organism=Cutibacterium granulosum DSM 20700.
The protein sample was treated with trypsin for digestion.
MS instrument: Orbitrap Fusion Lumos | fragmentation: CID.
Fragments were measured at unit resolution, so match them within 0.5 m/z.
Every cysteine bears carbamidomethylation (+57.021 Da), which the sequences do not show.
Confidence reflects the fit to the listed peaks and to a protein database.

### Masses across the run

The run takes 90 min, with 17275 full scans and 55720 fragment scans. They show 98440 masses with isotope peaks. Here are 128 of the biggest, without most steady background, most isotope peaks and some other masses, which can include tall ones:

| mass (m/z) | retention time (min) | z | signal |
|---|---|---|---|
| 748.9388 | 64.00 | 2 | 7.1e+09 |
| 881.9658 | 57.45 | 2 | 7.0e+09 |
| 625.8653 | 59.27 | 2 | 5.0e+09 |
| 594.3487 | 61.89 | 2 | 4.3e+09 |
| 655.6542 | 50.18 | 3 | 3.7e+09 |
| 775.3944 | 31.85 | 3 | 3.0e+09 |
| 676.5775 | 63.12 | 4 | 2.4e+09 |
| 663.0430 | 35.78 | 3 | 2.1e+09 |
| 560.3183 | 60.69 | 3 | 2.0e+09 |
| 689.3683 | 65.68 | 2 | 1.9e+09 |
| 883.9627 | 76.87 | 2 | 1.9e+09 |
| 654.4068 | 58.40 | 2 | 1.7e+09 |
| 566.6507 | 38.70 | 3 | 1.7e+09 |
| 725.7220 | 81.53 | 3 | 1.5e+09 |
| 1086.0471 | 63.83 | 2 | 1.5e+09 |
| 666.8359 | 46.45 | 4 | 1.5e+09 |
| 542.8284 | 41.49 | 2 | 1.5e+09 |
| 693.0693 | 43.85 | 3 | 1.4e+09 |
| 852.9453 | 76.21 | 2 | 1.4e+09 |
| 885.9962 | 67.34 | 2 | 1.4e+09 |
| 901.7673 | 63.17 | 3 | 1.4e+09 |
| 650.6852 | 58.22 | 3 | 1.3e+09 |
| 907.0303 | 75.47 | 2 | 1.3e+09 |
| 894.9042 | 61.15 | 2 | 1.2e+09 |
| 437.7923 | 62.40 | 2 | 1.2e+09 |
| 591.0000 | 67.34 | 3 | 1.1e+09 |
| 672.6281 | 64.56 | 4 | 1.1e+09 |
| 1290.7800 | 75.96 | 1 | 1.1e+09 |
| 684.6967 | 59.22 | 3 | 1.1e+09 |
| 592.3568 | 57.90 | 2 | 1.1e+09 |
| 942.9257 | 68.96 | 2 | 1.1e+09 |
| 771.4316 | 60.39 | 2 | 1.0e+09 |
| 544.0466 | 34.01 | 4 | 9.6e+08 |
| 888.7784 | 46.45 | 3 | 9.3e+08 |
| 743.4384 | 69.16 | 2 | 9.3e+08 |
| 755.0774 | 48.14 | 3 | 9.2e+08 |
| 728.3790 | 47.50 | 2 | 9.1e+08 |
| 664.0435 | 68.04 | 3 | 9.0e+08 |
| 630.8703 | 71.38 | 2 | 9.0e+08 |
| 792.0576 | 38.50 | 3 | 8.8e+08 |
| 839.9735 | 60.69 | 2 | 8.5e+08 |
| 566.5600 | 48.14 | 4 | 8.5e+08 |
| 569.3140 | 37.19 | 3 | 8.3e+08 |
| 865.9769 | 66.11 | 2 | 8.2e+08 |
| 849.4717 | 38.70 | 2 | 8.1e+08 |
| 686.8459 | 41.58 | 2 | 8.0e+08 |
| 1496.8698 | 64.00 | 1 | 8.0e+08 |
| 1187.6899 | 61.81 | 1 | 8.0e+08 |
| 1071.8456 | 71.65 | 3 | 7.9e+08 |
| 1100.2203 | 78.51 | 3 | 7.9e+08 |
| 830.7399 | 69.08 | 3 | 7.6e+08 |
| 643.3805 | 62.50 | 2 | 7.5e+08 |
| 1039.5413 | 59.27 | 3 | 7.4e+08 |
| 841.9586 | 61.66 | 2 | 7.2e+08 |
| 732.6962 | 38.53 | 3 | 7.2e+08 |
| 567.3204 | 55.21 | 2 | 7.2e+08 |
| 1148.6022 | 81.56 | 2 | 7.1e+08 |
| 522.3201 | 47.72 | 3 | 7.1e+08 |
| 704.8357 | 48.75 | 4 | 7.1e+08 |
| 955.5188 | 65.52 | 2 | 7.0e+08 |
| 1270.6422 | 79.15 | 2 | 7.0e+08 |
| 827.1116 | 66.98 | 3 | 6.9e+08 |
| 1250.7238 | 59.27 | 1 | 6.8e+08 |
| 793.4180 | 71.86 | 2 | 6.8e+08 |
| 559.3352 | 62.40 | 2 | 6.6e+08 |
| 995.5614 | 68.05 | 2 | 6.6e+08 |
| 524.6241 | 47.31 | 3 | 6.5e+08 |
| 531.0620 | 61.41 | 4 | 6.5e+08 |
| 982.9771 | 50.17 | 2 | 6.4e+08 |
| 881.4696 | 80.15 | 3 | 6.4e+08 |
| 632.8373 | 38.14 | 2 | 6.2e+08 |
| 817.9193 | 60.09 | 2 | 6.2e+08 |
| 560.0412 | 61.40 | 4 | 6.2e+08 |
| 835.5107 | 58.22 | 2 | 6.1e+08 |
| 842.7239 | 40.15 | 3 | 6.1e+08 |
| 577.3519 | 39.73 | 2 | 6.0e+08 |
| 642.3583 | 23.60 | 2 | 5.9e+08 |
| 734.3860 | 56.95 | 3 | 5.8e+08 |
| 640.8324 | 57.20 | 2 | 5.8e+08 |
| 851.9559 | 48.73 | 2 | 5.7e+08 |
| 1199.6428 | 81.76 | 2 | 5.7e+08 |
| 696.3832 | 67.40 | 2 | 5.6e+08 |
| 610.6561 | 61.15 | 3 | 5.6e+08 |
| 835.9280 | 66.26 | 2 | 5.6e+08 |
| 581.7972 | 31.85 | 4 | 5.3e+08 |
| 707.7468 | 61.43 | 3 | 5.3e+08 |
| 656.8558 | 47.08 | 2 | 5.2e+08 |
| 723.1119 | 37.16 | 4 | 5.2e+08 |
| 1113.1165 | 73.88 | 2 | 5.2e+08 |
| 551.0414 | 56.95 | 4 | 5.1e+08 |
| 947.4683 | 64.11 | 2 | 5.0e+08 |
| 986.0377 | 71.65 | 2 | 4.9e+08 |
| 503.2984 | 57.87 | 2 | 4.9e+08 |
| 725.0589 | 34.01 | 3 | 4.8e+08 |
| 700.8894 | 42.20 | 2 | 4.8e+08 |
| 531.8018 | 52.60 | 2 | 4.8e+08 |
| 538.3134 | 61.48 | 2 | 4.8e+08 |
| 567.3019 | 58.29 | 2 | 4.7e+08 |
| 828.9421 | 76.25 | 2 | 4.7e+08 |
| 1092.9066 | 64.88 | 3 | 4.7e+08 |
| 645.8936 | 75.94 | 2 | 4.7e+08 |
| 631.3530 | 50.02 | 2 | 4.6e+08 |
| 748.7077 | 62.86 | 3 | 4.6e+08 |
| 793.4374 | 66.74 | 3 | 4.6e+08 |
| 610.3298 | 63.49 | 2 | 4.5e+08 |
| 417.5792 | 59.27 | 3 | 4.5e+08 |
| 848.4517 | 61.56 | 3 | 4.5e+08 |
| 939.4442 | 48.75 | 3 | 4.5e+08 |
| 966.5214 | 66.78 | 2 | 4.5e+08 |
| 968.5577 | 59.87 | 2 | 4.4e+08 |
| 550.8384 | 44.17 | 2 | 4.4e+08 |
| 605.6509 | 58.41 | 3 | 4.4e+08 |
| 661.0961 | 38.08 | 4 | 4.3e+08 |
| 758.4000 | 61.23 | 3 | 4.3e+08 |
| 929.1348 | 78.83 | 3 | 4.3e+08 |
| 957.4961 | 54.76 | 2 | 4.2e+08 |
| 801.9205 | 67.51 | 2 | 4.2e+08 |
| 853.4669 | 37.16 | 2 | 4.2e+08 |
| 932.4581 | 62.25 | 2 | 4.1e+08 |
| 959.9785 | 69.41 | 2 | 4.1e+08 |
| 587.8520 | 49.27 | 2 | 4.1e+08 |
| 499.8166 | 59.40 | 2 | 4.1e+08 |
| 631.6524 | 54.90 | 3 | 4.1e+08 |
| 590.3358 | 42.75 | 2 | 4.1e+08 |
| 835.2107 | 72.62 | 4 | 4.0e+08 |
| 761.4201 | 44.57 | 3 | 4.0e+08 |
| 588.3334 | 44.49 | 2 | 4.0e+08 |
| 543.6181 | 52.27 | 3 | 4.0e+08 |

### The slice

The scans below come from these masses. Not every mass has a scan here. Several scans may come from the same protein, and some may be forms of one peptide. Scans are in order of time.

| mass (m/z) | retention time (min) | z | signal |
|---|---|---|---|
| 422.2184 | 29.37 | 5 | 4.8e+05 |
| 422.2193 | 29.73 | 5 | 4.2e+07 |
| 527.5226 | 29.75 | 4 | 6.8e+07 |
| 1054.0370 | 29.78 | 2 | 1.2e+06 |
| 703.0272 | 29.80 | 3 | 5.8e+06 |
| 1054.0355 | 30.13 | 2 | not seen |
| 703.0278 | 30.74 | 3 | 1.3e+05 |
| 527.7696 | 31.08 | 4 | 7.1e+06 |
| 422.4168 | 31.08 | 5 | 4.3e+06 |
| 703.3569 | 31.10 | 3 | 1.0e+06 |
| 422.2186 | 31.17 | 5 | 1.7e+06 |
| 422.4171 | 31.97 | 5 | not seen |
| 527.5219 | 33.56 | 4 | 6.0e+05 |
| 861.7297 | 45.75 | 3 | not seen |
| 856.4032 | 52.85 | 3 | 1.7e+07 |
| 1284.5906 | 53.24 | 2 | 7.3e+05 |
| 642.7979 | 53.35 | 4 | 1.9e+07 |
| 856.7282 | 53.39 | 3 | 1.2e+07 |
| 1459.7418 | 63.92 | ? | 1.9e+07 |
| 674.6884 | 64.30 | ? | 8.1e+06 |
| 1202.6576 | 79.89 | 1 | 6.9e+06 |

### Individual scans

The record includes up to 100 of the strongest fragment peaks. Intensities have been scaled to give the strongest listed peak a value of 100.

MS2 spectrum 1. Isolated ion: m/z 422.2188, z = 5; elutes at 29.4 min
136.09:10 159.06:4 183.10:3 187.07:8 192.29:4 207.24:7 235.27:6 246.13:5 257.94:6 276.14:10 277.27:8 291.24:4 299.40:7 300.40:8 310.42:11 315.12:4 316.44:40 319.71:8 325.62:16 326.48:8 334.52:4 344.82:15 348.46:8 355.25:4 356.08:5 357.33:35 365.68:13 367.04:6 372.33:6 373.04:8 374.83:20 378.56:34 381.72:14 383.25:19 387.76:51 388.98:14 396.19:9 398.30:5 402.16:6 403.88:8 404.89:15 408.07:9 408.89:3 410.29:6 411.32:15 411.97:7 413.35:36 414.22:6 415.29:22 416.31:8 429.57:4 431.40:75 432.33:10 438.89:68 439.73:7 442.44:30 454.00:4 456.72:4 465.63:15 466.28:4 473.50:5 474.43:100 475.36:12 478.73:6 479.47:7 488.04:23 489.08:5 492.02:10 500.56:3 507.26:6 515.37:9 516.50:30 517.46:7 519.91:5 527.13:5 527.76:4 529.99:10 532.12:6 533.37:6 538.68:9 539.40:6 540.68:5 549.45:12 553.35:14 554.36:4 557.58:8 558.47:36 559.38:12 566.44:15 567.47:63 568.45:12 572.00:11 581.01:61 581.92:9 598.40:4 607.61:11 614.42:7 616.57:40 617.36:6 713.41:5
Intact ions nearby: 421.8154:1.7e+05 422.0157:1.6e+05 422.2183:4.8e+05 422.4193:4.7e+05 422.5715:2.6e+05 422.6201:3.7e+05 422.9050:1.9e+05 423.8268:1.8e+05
Assignment: FKHTPHLLGEAYNWHTR
Confidence: 99%
Protein: Acetyl-CoA hydrolase (L860_06380, A0A9X5R3K9)
Peak identities: 136.09 [Y immonium], 159.06 [W immonium], 276.14 [y2 or b2], 300.40 [y4++], 357.33 [y5++], 374.83 [b6++], 378.56 [y9+++], 387.76 [b10+++], 396.19 [b3-NH3 or y3-NH3], 413.35 [y3 or b3], 431.40 [b7++], 438.89 [y6++], 474.43 [y7++], 488.04 [b8++], 516.50 [b9++], 538.68 [y8++], 567.47 [y9++], 572.00 [b10-H2O++], 581.01 [b10++], 616.57 [b11++], 713.41 [y5]

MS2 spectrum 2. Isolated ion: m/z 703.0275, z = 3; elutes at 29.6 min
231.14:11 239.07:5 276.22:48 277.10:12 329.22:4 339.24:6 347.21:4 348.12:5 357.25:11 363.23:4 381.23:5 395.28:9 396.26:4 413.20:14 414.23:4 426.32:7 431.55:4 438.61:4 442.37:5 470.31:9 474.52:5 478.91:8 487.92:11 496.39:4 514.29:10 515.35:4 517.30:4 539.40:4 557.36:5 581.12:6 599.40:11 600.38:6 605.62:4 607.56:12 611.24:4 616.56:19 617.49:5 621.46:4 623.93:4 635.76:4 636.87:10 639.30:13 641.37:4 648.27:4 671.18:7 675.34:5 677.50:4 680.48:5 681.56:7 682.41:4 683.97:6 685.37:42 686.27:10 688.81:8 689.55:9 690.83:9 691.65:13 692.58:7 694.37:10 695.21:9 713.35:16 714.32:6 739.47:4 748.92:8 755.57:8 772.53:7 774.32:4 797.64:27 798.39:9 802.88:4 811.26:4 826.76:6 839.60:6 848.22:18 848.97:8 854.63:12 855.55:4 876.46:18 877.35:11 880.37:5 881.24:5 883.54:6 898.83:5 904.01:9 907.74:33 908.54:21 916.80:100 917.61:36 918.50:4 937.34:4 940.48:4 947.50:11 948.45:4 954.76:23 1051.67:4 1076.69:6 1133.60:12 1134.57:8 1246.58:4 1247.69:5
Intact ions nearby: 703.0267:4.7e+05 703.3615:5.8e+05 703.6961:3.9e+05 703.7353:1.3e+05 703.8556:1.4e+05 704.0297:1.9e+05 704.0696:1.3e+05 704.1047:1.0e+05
The same neutral mass as scan 1, in a different charge state and at about the same time. Shared peaks include that scan's b8++, b11++, y5 and y5++.
Assignment: FKHTPHLLGEAYNWHTR
Confidence: 99%
Protein: Acetyl-CoA hydrolase (L860_06380, A0A9X5R3K9)
Peak identities: 276.22 [y2 or b2], 357.25 [y5++], 395.28 [b3-H2O or y3-H2O], 413.20 [y3 or b3], 487.92 [b8++], 514.29 [b4], 515.35 [b4 13C], 599.40 [y4], 600.38 [y4 13C], 607.56 [b11-H2O++], 616.56 [b11++], 623.93 [y10++], 680.48 [y11++], 713.35 [y5], 714.32 [y5 13C], 748.92 [y12++], 797.64 [y13++], 848.22 [y14++ or b14++], 876.46 [y6], 877.35 [y6 13C], 907.74 [b15-H2O++ or y15-H2O++], 916.80 [y15++ or b15++], 947.50 [y7], 948.45 [y7 13C], 1133.60 [y9], 1134.57 [y9 13C], 1246.58 [y10]

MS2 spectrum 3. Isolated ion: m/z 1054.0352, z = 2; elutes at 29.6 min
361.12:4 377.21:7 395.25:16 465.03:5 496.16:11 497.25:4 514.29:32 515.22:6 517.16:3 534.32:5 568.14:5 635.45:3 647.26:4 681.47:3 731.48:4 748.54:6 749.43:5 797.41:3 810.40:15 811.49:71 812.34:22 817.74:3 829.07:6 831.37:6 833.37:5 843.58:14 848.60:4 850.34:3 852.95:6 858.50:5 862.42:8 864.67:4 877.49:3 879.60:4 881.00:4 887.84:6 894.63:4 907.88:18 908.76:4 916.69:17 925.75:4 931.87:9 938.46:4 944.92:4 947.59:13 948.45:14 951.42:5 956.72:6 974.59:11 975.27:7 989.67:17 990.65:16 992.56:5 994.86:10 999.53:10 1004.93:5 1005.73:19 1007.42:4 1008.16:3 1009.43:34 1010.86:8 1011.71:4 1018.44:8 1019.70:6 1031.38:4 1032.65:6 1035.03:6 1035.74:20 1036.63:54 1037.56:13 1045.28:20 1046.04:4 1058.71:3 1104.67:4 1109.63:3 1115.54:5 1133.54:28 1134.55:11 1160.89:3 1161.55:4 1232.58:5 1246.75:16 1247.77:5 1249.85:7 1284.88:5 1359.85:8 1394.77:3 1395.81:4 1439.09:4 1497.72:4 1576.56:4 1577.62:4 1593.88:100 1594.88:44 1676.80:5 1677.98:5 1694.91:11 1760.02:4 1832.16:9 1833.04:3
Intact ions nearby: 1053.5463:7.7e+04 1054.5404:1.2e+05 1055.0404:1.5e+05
The same neutral mass as scan 2, at another charge and at about the same time. Shared peaks include that scan's b4, y7, y9, y10 and y13++.
Assignment: FKHTPHLLGEAYNWHTR
Confidence: 99%
Protein: Acetyl-CoA hydrolase (L860_06380, A0A9X5R3K9)
Peak identities: 395.25 [b3-H2O or y3-H2O], 514.29 [b4], 515.22 [b4 13C], 731.48 [b6-NH3], 748.54 [b6], 797.41 [y13++], 843.58 [b7-H2O], 858.50 [y6-H2O], 916.69 [y15++ or b15++], 947.59 [y7], 956.72 [b8-H2O], 974.59 [b8], 1045.28 [precursor-H2O++], 1115.54 [y9-H2O], 1133.54 [y9], 1134.55 [y9 13C], 1246.75 [y10], 1247.77 [y10 13C], 1359.85 [y11], 1394.77 [b12], 1395.81 [b12 13C], 1593.88 [y13], 1594.88 [y13 13C], 1694.91 [y14 or b14]

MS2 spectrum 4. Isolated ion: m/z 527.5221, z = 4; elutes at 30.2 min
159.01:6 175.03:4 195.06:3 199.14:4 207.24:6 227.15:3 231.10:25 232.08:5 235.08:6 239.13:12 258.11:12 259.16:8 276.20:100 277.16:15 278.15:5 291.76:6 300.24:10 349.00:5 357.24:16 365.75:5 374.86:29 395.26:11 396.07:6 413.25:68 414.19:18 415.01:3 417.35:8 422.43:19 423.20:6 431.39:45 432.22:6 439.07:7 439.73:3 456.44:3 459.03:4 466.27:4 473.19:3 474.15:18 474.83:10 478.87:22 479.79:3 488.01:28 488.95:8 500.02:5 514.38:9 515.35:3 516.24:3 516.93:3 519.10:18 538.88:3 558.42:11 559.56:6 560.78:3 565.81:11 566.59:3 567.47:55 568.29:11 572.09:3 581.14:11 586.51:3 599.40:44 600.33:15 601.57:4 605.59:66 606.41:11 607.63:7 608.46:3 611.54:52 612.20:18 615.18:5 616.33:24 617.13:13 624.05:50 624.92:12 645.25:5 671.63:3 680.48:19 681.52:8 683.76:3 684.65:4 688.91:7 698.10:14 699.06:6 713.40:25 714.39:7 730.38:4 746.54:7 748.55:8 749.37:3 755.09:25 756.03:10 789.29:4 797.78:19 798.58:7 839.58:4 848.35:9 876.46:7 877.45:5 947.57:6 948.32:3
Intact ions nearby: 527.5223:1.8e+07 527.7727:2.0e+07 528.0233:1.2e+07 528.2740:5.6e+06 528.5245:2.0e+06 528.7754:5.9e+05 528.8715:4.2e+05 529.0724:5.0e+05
Same neutral mass as scan 2, at another charge. The peaks in common include scan 2's y4, y5, y5++, y6, y7, y10++, y11++ and y13++.
Assignment: FKHTPHLLGEAYNWHTR
Confidence: 99%
Protein: Acetyl-CoA hydrolase (L860_06380, A0A9X5R3K9)
Peak identities: 276.20 [y2 or b2], 300.24 [y4++], 357.24 [y5++], 374.86 [b6++], 395.26 [b3-H2O or y3-H2O], 413.25 [y3 or b3], 431.39 [b7++], 478.87 [b8-H2O++], 488.01 [b8++], 514.38 [b4], 515.35 [b4 13C], 538.88 [y8++], 558.42 [y9-H2O++], 565.81 [y14+++ or b14+++], 567.47 [y9++], 581.14 [b10++], 599.40 [y4], 600.33 [y4 13C], 616.33 [b11++], 624.05 [y10++], 680.48 [y11++], 698.10 [b12++], 713.40 [y5], 714.39 [y5 13C], 730.38 [b6-H2O], 755.09 [b13++], 797.78 [y13++], 848.35 [y14++ or b14++], 876.46 [y6], 947.57 [y7]

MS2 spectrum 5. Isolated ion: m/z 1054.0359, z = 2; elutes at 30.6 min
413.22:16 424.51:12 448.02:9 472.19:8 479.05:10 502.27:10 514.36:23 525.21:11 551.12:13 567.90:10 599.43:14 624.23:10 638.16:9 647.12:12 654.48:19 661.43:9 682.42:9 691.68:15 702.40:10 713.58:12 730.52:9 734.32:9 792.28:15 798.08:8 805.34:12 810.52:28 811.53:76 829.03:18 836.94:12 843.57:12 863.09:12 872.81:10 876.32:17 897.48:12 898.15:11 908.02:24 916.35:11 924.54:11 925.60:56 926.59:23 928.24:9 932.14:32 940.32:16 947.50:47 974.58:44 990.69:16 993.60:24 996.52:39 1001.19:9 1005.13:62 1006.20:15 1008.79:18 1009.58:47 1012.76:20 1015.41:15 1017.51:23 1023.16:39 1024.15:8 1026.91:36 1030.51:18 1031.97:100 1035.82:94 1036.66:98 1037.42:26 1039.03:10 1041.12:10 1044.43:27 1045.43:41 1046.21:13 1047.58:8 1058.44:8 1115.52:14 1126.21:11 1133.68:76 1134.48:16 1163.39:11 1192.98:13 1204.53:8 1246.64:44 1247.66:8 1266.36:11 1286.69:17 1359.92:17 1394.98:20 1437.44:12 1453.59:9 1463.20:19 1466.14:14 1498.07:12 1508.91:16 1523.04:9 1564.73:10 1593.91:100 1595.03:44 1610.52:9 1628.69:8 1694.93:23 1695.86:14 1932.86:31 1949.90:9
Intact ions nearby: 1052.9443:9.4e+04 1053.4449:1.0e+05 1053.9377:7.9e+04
The same precursor as scan 3. The peaks in common include scan 3's b4, b8, y7, y9, y10, y11 and y13.
Assignment: FKHTPHLLGEAYNWHTR
Confidence: 99%
Protein: Acetyl-CoA hydrolase (L860_06380, A0A9X5R3K9)
Peak identities: 413.22 [y3 or b3], 514.36 [b4], 599.43 [y4], 713.58 [y5], 730.52 [b6-H2O], 843.57 [b7-H2O], 876.32 [y6], 947.50 [y7], 974.58 [b8], 1045.43 [precursor-H2O++], 1115.52 [y9-H2O], 1133.68 [y9], 1134.48 [y9 13C], 1246.64 [y10], 1247.66 [y10 13C], 1359.92 [y11], 1508.91 [b13], 1593.91 [y13], 1595.03 [y13 13C], 1694.93 [y14 or b14], 1932.86 [b16]

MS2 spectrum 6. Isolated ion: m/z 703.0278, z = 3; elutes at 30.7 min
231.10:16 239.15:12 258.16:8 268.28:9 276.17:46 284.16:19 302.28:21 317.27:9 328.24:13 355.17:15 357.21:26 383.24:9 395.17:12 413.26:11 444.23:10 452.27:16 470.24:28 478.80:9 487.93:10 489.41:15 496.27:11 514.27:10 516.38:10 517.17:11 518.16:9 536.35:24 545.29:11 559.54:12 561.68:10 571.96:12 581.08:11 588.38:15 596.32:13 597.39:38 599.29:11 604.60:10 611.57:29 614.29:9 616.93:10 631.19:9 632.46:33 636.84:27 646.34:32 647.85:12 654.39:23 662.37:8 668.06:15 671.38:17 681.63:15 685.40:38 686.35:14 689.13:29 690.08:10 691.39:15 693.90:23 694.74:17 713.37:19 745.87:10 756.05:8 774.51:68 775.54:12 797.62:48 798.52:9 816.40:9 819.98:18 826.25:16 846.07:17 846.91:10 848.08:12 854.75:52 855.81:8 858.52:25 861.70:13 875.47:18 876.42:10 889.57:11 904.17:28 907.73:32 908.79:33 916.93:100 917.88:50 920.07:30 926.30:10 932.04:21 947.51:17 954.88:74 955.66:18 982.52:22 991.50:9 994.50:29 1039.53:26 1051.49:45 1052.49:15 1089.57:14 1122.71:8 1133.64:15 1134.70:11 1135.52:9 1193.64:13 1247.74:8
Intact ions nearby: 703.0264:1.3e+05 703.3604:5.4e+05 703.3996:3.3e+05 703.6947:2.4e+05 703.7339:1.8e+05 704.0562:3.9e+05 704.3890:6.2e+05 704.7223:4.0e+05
The same precursor as scan 2. Recurring here: scan 2's b4, b8++, y4, y5, y7, y9 and y13++.
Assignment: FKHTPHLLGEAYNWHTR
Confidence: 99%
Protein: Acetyl-CoA hydrolase (L860_06380, A0A9X5R3K9)
Peak identities: 276.17 [y2 or b2], 395.17 [b3-H2O or y3-H2O], 413.26 [y3 or b3], 487.93 [b8++], 496.27 [b4-H2O], 514.27 [b4], 516.38 [b9++], 581.08 [b10++], 599.29 [y4], 713.37 [y5], 797.62 [y13++], 848.08 [y14++ or b14++], 907.73 [b15-H2O++ or y15-H2O++], 916.93 [y15++ or b15++], 947.51 [y7], 1133.64 [y9], 1134.70 [y9 13C]

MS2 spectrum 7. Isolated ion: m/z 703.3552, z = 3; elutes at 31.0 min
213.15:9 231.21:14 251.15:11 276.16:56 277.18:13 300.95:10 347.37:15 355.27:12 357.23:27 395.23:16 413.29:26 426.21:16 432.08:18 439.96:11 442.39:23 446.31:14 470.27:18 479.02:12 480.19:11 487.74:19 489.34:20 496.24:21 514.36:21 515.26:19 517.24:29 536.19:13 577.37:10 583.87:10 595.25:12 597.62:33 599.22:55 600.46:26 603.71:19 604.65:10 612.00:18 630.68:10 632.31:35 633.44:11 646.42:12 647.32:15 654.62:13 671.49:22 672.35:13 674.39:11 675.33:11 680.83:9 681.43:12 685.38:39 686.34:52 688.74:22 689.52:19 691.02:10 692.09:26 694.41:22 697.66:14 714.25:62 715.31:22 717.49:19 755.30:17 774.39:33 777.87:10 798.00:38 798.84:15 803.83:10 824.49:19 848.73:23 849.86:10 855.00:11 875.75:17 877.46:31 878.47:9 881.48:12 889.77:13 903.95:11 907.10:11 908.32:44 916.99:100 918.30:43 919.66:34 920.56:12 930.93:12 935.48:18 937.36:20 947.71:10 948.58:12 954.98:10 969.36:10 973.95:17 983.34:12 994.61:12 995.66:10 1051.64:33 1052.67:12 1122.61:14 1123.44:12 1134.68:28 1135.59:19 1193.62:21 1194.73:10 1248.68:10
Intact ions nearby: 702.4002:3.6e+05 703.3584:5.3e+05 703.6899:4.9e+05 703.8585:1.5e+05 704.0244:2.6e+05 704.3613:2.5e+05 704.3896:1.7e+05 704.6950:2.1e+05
Relative to scan 6, the neutral mass is about 0.98 Da heavier. The peaks in common include scan 6's b4, b8++, y4 and y13++.
Assignment: FKHTPHLLGEAYN(deam)WHTR
Confidence: 98%
Protein: Acetyl-CoA hydrolase (L860_06380, A0A9X5R3K9)
Peak identities: 276.16 [y2 or b2], 395.23 [b3-H2O or y3-H2O], 413.29 [y3 or b3], 487.74 [b8++], 496.24 [b4-H2O], 514.36 [b4], 599.22 [y4], 680.83 [y11++], 714.25 [y5], 715.31 [y5 13C], 755.30 [b13++], 798.00 [y13++], 848.73 [y14++ or b14++], 877.46 [y6], 878.47 [y6 13C], 916.99 [y15++ or b15++], 948.58 [y7]

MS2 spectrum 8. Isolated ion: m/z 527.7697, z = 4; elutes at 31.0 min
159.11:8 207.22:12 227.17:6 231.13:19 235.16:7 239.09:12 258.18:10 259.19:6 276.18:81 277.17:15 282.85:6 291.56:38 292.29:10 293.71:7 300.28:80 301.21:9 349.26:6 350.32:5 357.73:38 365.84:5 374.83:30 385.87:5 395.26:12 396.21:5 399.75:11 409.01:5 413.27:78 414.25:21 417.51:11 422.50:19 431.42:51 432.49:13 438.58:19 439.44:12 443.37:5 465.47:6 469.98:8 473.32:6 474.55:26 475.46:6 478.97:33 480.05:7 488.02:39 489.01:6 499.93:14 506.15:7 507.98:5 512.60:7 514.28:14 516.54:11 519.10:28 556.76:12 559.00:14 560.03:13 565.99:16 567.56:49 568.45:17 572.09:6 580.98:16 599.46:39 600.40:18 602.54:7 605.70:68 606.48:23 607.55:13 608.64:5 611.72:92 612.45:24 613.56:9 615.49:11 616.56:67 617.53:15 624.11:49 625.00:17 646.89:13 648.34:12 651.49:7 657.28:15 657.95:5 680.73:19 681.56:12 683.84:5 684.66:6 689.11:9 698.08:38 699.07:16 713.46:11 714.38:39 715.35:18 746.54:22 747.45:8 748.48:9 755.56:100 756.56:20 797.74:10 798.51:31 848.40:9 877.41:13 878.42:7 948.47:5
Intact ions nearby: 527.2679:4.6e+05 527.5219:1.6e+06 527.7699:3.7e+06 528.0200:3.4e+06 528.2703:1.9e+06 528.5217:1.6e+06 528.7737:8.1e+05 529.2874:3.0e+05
Same neutral mass as scan 7, in a different charge state and at about the same time. Recurring here: scan 7's b4, b8++, b13++, y4, y5, y6 and y7.
Assignment: FKHTPHLLGEAYN(deam)WHTR
Confidence: 98%
Protein: Acetyl-CoA hydrolase (L860_06380, A0A9X5R3K9)
Peak identities: 159.11 [W immonium], 207.22 [b3++ or y3++], 276.18 [y2 or b2], 300.28 [y4++], 357.73 [y5++], 374.83 [b6++], 395.26 [b3-H2O or y3-H2O], 413.27 [y3 or b3], 431.42 [b7++], 478.97 [b8-H2O++], 488.02 [b8++], 514.28 [b4], 516.54 [b9++], 567.56 [y9++], 580.98 [b10++], 599.46 [y4], 600.40 [y4 13C], 611.72 [y15+++ or b15+++], 616.56 [b11++], 624.11 [y10++], 698.08 [b12++], 714.38 [y5], 715.35 [y5 13C], 746.54 [b13-H2O++], 748.48 [b6], 755.56 [b13++], 848.40 [y14++ or b14++], 877.41 [y6], 878.42 [y6 13C], 948.47 [y7]

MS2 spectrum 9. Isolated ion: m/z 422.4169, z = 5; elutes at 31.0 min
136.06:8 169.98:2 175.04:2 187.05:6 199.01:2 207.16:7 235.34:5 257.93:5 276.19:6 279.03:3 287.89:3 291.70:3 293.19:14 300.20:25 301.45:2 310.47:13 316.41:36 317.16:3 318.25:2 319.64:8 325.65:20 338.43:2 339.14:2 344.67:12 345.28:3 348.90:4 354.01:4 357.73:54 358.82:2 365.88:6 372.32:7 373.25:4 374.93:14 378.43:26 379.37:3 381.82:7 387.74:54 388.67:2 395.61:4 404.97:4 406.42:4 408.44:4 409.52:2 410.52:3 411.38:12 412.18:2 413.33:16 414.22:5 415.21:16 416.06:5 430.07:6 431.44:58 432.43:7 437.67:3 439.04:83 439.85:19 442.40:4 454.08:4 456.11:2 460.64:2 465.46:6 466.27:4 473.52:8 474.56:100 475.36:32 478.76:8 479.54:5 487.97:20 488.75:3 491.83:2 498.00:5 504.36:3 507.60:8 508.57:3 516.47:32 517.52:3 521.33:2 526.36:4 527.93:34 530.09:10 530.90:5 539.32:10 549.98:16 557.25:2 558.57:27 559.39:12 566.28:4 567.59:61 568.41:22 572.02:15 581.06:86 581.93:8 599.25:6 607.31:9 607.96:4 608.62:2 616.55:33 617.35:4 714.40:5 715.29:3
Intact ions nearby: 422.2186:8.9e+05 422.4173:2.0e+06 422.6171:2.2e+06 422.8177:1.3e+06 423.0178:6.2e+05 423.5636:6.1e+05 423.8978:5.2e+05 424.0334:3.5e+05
The same neutral mass as scan 8, at another charge and at about the same time. Shared peaks include that scan's b9++, b10++, b11++, y4, y4++, y5, y5++ and y9++.
Assignment: FKHTPHLLGEAYN(deam)WHTR
Confidence: 99%
Protein: Acetyl-CoA hydrolase (L860_06380, A0A9X5R3K9)
Peak identities: 136.06 [Y immonium], 175.04 [y1], 300.20 [y4++], 325.65 [b8+++], 344.67 [b9+++], 357.73 [y5++], 374.93 [b6++], 387.74 [b10+++], 411.38 [b11+++], 413.33 [y3 or b3], 431.44 [b7++], 478.76 [b8-H2O++], 487.97 [b8++], 516.47 [b9++], 539.32 [y8++], 567.59 [y9++], 572.02 [b10-H2O++], 581.06 [b10++], 599.25 [y4], 607.31 [b11-H2O++], 616.55 [b11++], 714.40 [y5], 715.29 [y5 13C]

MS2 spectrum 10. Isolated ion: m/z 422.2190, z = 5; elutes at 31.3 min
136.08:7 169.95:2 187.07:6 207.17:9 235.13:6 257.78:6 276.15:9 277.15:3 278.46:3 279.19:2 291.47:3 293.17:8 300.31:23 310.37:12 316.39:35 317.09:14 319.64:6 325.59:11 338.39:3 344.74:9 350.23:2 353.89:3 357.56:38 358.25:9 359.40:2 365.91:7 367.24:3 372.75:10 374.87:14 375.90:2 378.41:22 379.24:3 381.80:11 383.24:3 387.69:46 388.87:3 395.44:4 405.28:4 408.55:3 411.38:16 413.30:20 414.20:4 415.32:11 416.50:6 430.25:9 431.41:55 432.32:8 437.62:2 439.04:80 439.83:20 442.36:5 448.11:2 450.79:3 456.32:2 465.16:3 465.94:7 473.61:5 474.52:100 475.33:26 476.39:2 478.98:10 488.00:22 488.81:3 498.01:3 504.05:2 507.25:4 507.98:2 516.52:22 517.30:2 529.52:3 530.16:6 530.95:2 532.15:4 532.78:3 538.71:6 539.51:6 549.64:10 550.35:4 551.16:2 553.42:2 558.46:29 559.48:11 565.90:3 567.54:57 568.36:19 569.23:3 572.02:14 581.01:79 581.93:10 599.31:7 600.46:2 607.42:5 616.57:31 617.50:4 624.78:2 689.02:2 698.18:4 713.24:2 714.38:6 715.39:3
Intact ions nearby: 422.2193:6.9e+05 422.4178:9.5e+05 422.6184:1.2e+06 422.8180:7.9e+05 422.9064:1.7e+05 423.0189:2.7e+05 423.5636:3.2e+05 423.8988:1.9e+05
Same neutral mass as scan 4, in a different charge state. The peaks in common include that scan's b6++, b7++, b8++, b10++, b11++, y4, y4++ and y9++.
Assignment: FKHTPHLLGEAYNWHTR
Confidence: 99%
Protein: Acetyl-CoA hydrolase (L860_06380, A0A9X5R3K9)
Peak identities: 136.08 [Y immonium], 207.17 [b3++ or y3++], 276.15 [y2 or b2], 300.31 [y4++], 344.74 [b9+++], 374.87 [b6++], 387.69 [b10+++], 411.38 [b11+++], 413.30 [y3 or b3], 431.41 [b7++], 439.04 [y6++], 474.52 [y7++], 478.98 [b8-H2O++], 488.00 [b8++], 516.52 [b9++], 567.54 [y9++], 572.02 [b10-H2O++], 581.01 [b10++], 599.31 [y4], 600.46 [y4 13C], 616.57 [b11++]

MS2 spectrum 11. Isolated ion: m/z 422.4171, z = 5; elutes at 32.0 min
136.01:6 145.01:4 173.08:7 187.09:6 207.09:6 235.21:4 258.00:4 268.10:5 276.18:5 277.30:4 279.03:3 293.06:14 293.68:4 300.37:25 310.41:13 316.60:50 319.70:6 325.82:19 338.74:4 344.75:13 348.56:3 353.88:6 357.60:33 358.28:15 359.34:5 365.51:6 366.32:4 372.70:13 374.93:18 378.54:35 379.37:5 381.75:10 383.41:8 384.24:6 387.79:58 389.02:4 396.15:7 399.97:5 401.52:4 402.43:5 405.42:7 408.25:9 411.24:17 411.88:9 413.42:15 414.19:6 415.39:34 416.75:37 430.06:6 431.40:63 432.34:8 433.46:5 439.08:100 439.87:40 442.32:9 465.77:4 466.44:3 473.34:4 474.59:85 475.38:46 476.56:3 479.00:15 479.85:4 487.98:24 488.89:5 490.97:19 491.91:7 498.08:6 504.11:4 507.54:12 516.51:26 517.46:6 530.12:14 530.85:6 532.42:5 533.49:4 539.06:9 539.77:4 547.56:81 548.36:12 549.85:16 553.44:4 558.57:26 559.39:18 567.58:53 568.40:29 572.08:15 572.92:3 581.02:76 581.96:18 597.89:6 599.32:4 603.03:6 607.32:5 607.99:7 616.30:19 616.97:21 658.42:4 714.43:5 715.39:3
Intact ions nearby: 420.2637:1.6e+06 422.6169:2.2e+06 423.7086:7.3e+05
The same neutral mass as scan 8, in a different charge state. Shared peaks include that scan's b8++, b9++, b10++, b11++, y4, y4++, y5 and y9++.
Assignment: FKHTPHLLGEAYN(deam)WHTR
Confidence: 98%
Protein: Acetyl-CoA hydrolase (L860_06380, A0A9X5R3K9)
Peak identities: 136.01 [Y immonium], 300.37 [y4++], 325.82 [b8+++], 344.75 [b9+++], 374.93 [b6++], 387.79 [b10+++], 413.42 [y3 or b3], 416.75 [y10+++], 431.40 [b7++], 479.00 [b8-H2O++], 487.98 [b8++], 516.51 [b9++], 567.58 [y9++], 581.02 [b10++], 599.32 [y4], 616.30 [b11++], 714.43 [y5], 715.39 [y5 13C]

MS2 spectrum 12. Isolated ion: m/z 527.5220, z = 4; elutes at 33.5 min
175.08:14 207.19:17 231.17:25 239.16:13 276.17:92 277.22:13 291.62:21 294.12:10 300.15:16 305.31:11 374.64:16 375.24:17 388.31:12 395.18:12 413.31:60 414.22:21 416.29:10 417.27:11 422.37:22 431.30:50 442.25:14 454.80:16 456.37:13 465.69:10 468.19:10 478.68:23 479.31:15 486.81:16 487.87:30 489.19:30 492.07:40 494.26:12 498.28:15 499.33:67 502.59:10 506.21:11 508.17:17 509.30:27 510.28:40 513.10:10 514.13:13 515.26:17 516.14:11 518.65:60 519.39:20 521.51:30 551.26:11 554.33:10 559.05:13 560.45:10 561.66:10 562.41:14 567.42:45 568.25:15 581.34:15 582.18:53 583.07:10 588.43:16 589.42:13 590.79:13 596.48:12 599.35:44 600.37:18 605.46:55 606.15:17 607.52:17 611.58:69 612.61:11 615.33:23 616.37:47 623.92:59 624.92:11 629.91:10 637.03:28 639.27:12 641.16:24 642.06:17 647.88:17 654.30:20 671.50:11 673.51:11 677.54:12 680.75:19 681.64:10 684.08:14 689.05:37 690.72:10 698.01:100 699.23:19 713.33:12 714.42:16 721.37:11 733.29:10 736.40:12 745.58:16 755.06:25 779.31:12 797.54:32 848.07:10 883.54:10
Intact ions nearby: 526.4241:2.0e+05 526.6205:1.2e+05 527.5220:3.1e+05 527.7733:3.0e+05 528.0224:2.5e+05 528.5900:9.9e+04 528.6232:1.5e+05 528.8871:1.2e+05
Same neutral mass as scan 10, at another charge, but 2 min later. Shared peaks include scan 10's b7++, b8++, b11++, y4 and y9++.
Assignment: FKHTPHLLGEAYNWHTR
Confidence: 99%
Protein: Acetyl-CoA hydrolase (L860_06380, A0A9X5R3K9)
Peak identities: 175.08 [y1], 207.19 [b3++ or y3++], 276.17 [y2], 413.31 [y3 or b3], 431.30 [b7++], 487.87 [b8++], 567.42 [y9++], 599.35 [y4], 600.37 [y4 13C], 616.37 [b11++], 623.92 [y10++], 689.05 [b12-H2O++], 698.01 [b12++], 713.33 [y5], 755.06 [b13++], 797.54 [y13++], 848.07 [y14++ or b14++]

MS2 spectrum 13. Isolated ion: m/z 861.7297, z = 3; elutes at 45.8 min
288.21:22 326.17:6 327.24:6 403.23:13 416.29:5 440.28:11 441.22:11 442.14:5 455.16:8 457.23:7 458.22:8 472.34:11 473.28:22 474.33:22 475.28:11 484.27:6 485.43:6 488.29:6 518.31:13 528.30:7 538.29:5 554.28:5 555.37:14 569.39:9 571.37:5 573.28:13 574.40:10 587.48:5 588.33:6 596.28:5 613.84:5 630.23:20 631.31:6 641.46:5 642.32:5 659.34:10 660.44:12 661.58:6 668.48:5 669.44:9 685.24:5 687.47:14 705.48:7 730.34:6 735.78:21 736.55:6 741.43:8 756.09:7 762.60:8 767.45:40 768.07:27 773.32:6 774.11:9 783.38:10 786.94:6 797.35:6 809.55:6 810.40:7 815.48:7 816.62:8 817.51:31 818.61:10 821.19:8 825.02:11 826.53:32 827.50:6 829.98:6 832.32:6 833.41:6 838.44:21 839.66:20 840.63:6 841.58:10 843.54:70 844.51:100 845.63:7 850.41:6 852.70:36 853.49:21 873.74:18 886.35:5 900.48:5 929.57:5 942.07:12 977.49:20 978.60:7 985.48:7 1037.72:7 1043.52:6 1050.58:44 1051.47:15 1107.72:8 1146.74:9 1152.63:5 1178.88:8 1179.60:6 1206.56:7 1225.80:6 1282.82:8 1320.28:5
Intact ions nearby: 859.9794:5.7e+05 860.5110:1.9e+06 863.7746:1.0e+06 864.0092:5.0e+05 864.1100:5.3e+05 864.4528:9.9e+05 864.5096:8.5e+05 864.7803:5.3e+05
Assignment: IIENCAHPDFRPM(ox)LQDYYER
Confidence: 90%
Protein: Acetyl-CoA hydrolase (L860_06380, A0A9X5R3K9)
Peak identities: 630.23 [y4 or b5], 767.45 [y11++], 825.02 [y12++], 838.44 [b7], 873.74 [y13++], 942.07 [y14++], 977.49 [y15++ or b16++], 1050.58 [b9], 1051.47 [b9 13C], 1178.88 [y18++]

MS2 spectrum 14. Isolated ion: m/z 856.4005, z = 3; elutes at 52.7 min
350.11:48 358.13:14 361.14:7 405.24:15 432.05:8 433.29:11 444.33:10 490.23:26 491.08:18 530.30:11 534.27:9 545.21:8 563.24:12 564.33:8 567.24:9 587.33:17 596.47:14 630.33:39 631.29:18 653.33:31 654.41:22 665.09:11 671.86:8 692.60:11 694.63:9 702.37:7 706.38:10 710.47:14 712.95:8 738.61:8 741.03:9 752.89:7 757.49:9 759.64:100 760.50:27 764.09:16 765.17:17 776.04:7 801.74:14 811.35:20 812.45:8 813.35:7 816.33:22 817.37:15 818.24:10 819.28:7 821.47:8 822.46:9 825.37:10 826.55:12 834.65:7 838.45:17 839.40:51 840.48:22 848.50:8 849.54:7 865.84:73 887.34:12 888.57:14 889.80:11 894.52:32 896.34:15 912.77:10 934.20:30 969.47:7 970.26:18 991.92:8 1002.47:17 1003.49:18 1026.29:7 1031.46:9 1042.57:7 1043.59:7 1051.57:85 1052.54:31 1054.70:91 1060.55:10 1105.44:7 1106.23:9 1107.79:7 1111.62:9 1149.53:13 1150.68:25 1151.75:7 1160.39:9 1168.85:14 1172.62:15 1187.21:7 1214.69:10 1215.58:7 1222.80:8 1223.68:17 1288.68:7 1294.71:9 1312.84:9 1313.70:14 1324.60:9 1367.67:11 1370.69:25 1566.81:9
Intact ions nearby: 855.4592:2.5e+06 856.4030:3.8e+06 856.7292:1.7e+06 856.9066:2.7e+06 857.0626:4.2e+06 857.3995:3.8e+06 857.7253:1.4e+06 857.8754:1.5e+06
Compared with scan 13, the neutral mass is about 15.99 Da lighter. Recurring here: scan 13's b7. Moved by the same mass, divided by the ion's charge: that scan's y11++ to 759.64, y13++ to 865.84, y14++ to 934.20.
Assignment: IIENCAHPDFRPMLQDYYER
Confidence: 90%
Protein: Acetyl-CoA hydrolase (L860_06380, A0A9X5R3K9)
Peak identities: 545.21 [y12+++], 630.33 [y4 or b5], 759.64 [y11++], 821.47 [b7-NH3], 838.45 [b7], 839.40 [b14-H2O++ or b14-NH3++], 865.84 [y13++], 934.20 [y14++], 1214.69 [y9], 1215.58 [y9 13C], 1370.69 [y10]

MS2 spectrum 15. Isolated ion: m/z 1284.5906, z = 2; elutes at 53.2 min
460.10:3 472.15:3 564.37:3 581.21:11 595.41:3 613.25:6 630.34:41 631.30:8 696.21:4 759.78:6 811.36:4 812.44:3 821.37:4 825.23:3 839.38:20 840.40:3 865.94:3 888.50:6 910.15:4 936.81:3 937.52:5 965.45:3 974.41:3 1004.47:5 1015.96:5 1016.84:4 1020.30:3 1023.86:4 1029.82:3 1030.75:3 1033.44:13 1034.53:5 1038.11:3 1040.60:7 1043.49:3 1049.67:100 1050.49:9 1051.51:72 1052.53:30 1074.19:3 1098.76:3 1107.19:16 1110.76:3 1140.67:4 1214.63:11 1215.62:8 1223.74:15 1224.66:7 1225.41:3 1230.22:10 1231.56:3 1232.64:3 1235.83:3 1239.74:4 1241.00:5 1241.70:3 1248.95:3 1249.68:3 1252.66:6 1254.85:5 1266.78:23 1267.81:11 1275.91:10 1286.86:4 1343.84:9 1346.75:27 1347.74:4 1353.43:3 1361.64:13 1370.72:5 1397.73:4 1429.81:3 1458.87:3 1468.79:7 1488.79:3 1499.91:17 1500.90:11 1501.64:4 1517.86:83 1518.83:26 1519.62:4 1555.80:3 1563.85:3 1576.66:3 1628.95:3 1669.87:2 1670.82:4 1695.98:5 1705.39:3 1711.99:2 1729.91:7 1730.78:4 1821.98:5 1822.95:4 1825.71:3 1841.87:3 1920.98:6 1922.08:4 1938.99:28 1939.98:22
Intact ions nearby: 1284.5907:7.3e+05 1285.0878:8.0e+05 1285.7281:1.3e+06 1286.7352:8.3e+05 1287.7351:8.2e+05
Assignment: IIEN(deam)CAHPDFRPMLQDYYER
Confidence: 40%
Also possible: something unlisted (60%)
Protein: Acetyl-CoA hydrolase (L860_06380, A0A9X5R3K9), if the peptide is right
Peak identities: 630.34 [y4], 631.30 [b5], 811.36 [a7], 821.37 [b7-H2O], 839.38 [b7], 840.40 [b7 13C], 1033.44 [b9-H2O], 1049.67 [y16++], 1051.51 [b9], 1052.53 [b9 13C], 1107.19 [y17++], 1214.63 [y9], 1215.62 [y9 13C], 1275.91 [precursor-H2O++], 1370.72 [y10], 1517.86 [y11], 1518.83 [y11 13C], 1695.98 [b14], 1729.91 [y13], 1730.78 [y13 13C], 1938.99 [b16], 1939.98 [b16 13C]

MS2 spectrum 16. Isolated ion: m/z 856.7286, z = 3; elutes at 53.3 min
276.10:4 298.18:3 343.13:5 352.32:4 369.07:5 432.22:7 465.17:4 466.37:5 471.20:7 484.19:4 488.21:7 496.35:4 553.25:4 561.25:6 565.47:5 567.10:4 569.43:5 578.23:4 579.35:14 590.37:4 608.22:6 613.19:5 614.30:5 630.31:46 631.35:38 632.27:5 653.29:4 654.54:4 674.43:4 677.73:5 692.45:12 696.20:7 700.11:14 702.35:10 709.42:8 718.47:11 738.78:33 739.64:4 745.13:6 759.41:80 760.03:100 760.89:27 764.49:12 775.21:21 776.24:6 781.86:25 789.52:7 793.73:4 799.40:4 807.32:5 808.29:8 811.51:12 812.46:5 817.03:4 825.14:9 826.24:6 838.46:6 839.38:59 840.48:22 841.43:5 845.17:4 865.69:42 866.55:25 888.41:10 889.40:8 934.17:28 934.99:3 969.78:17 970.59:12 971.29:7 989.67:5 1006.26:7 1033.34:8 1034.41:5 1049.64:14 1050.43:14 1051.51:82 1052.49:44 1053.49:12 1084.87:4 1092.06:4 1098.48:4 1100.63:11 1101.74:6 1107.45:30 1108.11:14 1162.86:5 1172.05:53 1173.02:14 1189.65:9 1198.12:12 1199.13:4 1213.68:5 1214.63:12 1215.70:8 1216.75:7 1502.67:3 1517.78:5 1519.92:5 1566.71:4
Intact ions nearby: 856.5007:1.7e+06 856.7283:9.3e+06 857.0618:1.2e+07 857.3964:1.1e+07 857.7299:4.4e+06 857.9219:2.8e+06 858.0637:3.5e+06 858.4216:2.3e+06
Relative to scan 14, the neutral mass is about 0.98 Da heavier. Shared peaks include scan 14's y9, y11++, y13++ and y14++.
Assignment: IIEN(deam)CAHPDFRPMLQDYYER
Confidence: 95%
Protein: Acetyl-CoA hydrolase (L860_06380, A0A9X5R3K9)
Peak identities: 471.20 [b4], 614.30 [b5-NH3], 630.31 [y4], 700.11 [y16+++], 702.35 [b6], 738.78 [y17+++], 759.41 [y11++], 811.51 [a7], 817.03 [y12++], 839.38 [b7], 840.48 [b7 13C], 865.69 [y13++], 934.17 [y14++], 969.78 [y15++], 1049.64 [y16++], 1051.51 [b9 or b17++], 1107.45 [y17++], 1214.63 [y9], 1215.70 [y9 13C], 1517.78 [y11]

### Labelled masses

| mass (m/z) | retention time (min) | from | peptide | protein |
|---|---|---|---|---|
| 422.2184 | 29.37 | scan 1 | FKHTPHLLGEAYNWHTR | Acetyl-CoA hydrolase (A0A9X5R3K9) |
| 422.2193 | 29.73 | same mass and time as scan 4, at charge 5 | FKHTPHLLGEAYNWHTR | Acetyl-CoA hydrolase (A0A9X5R3K9) |
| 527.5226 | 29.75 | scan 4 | FKHTPHLLGEAYNWHTR | Acetyl-CoA hydrolase (A0A9X5R3K9) |
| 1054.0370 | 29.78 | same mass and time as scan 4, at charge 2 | FKHTPHLLGEAYNWHTR | Acetyl-CoA hydrolase (A0A9X5R3K9) |
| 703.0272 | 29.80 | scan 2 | FKHTPHLLGEAYNWHTR | Acetyl-CoA hydrolase (A0A9X5R3K9) |
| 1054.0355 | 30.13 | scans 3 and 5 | FKHTPHLLGEAYNWHTR | Acetyl-CoA hydrolase (A0A9X5R3K9) |
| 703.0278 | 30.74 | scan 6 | FKHTPHLLGEAYNWHTR | Acetyl-CoA hydrolase (A0A9X5R3K9) |
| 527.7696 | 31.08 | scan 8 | FKHTPHLLGEAYN(deam)WHTR | Acetyl-CoA hydrolase (A0A9X5R3K9) |
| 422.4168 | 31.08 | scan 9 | FKHTPHLLGEAYN(deam)WHTR | Acetyl-CoA hydrolase (A0A9X5R3K9) |
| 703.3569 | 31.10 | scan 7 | FKHTPHLLGEAYN(deam)WHTR | Acetyl-CoA hydrolase (A0A9X5R3K9) |
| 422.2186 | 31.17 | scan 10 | FKHTPHLLGEAYNWHTR | Acetyl-CoA hydrolase (A0A9X5R3K9) |
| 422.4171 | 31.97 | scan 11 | FKHTPHLLGEAYN(deam)WHTR | Acetyl-CoA hydrolase (A0A9X5R3K9) |
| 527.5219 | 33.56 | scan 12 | FKHTPHLLGEAYNWHTR | Acetyl-CoA hydrolase (A0A9X5R3K9) |
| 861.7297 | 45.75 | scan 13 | IIENCAHPDFRPM(ox)LQDYYER | Acetyl-CoA hydrolase (A0A9X5R3K9) |
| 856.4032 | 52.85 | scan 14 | IIENCAHPDFRPMLQDYYER | Acetyl-CoA hydrolase (A0A9X5R3K9) |
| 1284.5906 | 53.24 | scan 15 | IIEN(deam)CAHPDFRPMLQDYYER (only a guess) | Acetyl-CoA hydrolase (A0A9X5R3K9), if the peptide is right |
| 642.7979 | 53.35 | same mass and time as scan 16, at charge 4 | IIEN(deam)CAHPDFRPMLQDYYER | Acetyl-CoA hydrolase (A0A9X5R3K9) |
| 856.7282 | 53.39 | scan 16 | IIEN(deam)CAHPDFRPMLQDYYER | Acetyl-CoA hydrolase (A0A9X5R3K9) |
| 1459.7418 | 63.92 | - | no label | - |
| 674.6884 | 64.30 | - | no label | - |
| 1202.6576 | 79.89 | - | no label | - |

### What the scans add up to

- Scans 1, 2, 3, 4, 5, 6, 7, 8, 9, 10, 11, 12, 13, 14 and 16: 2 peptides of Acetyl-CoA hydrolase (L860_06380, A0A9X5R3K9). These scans cover residues 452-471 and 478-494 of its 504 residues. Scan 15 may belong here too.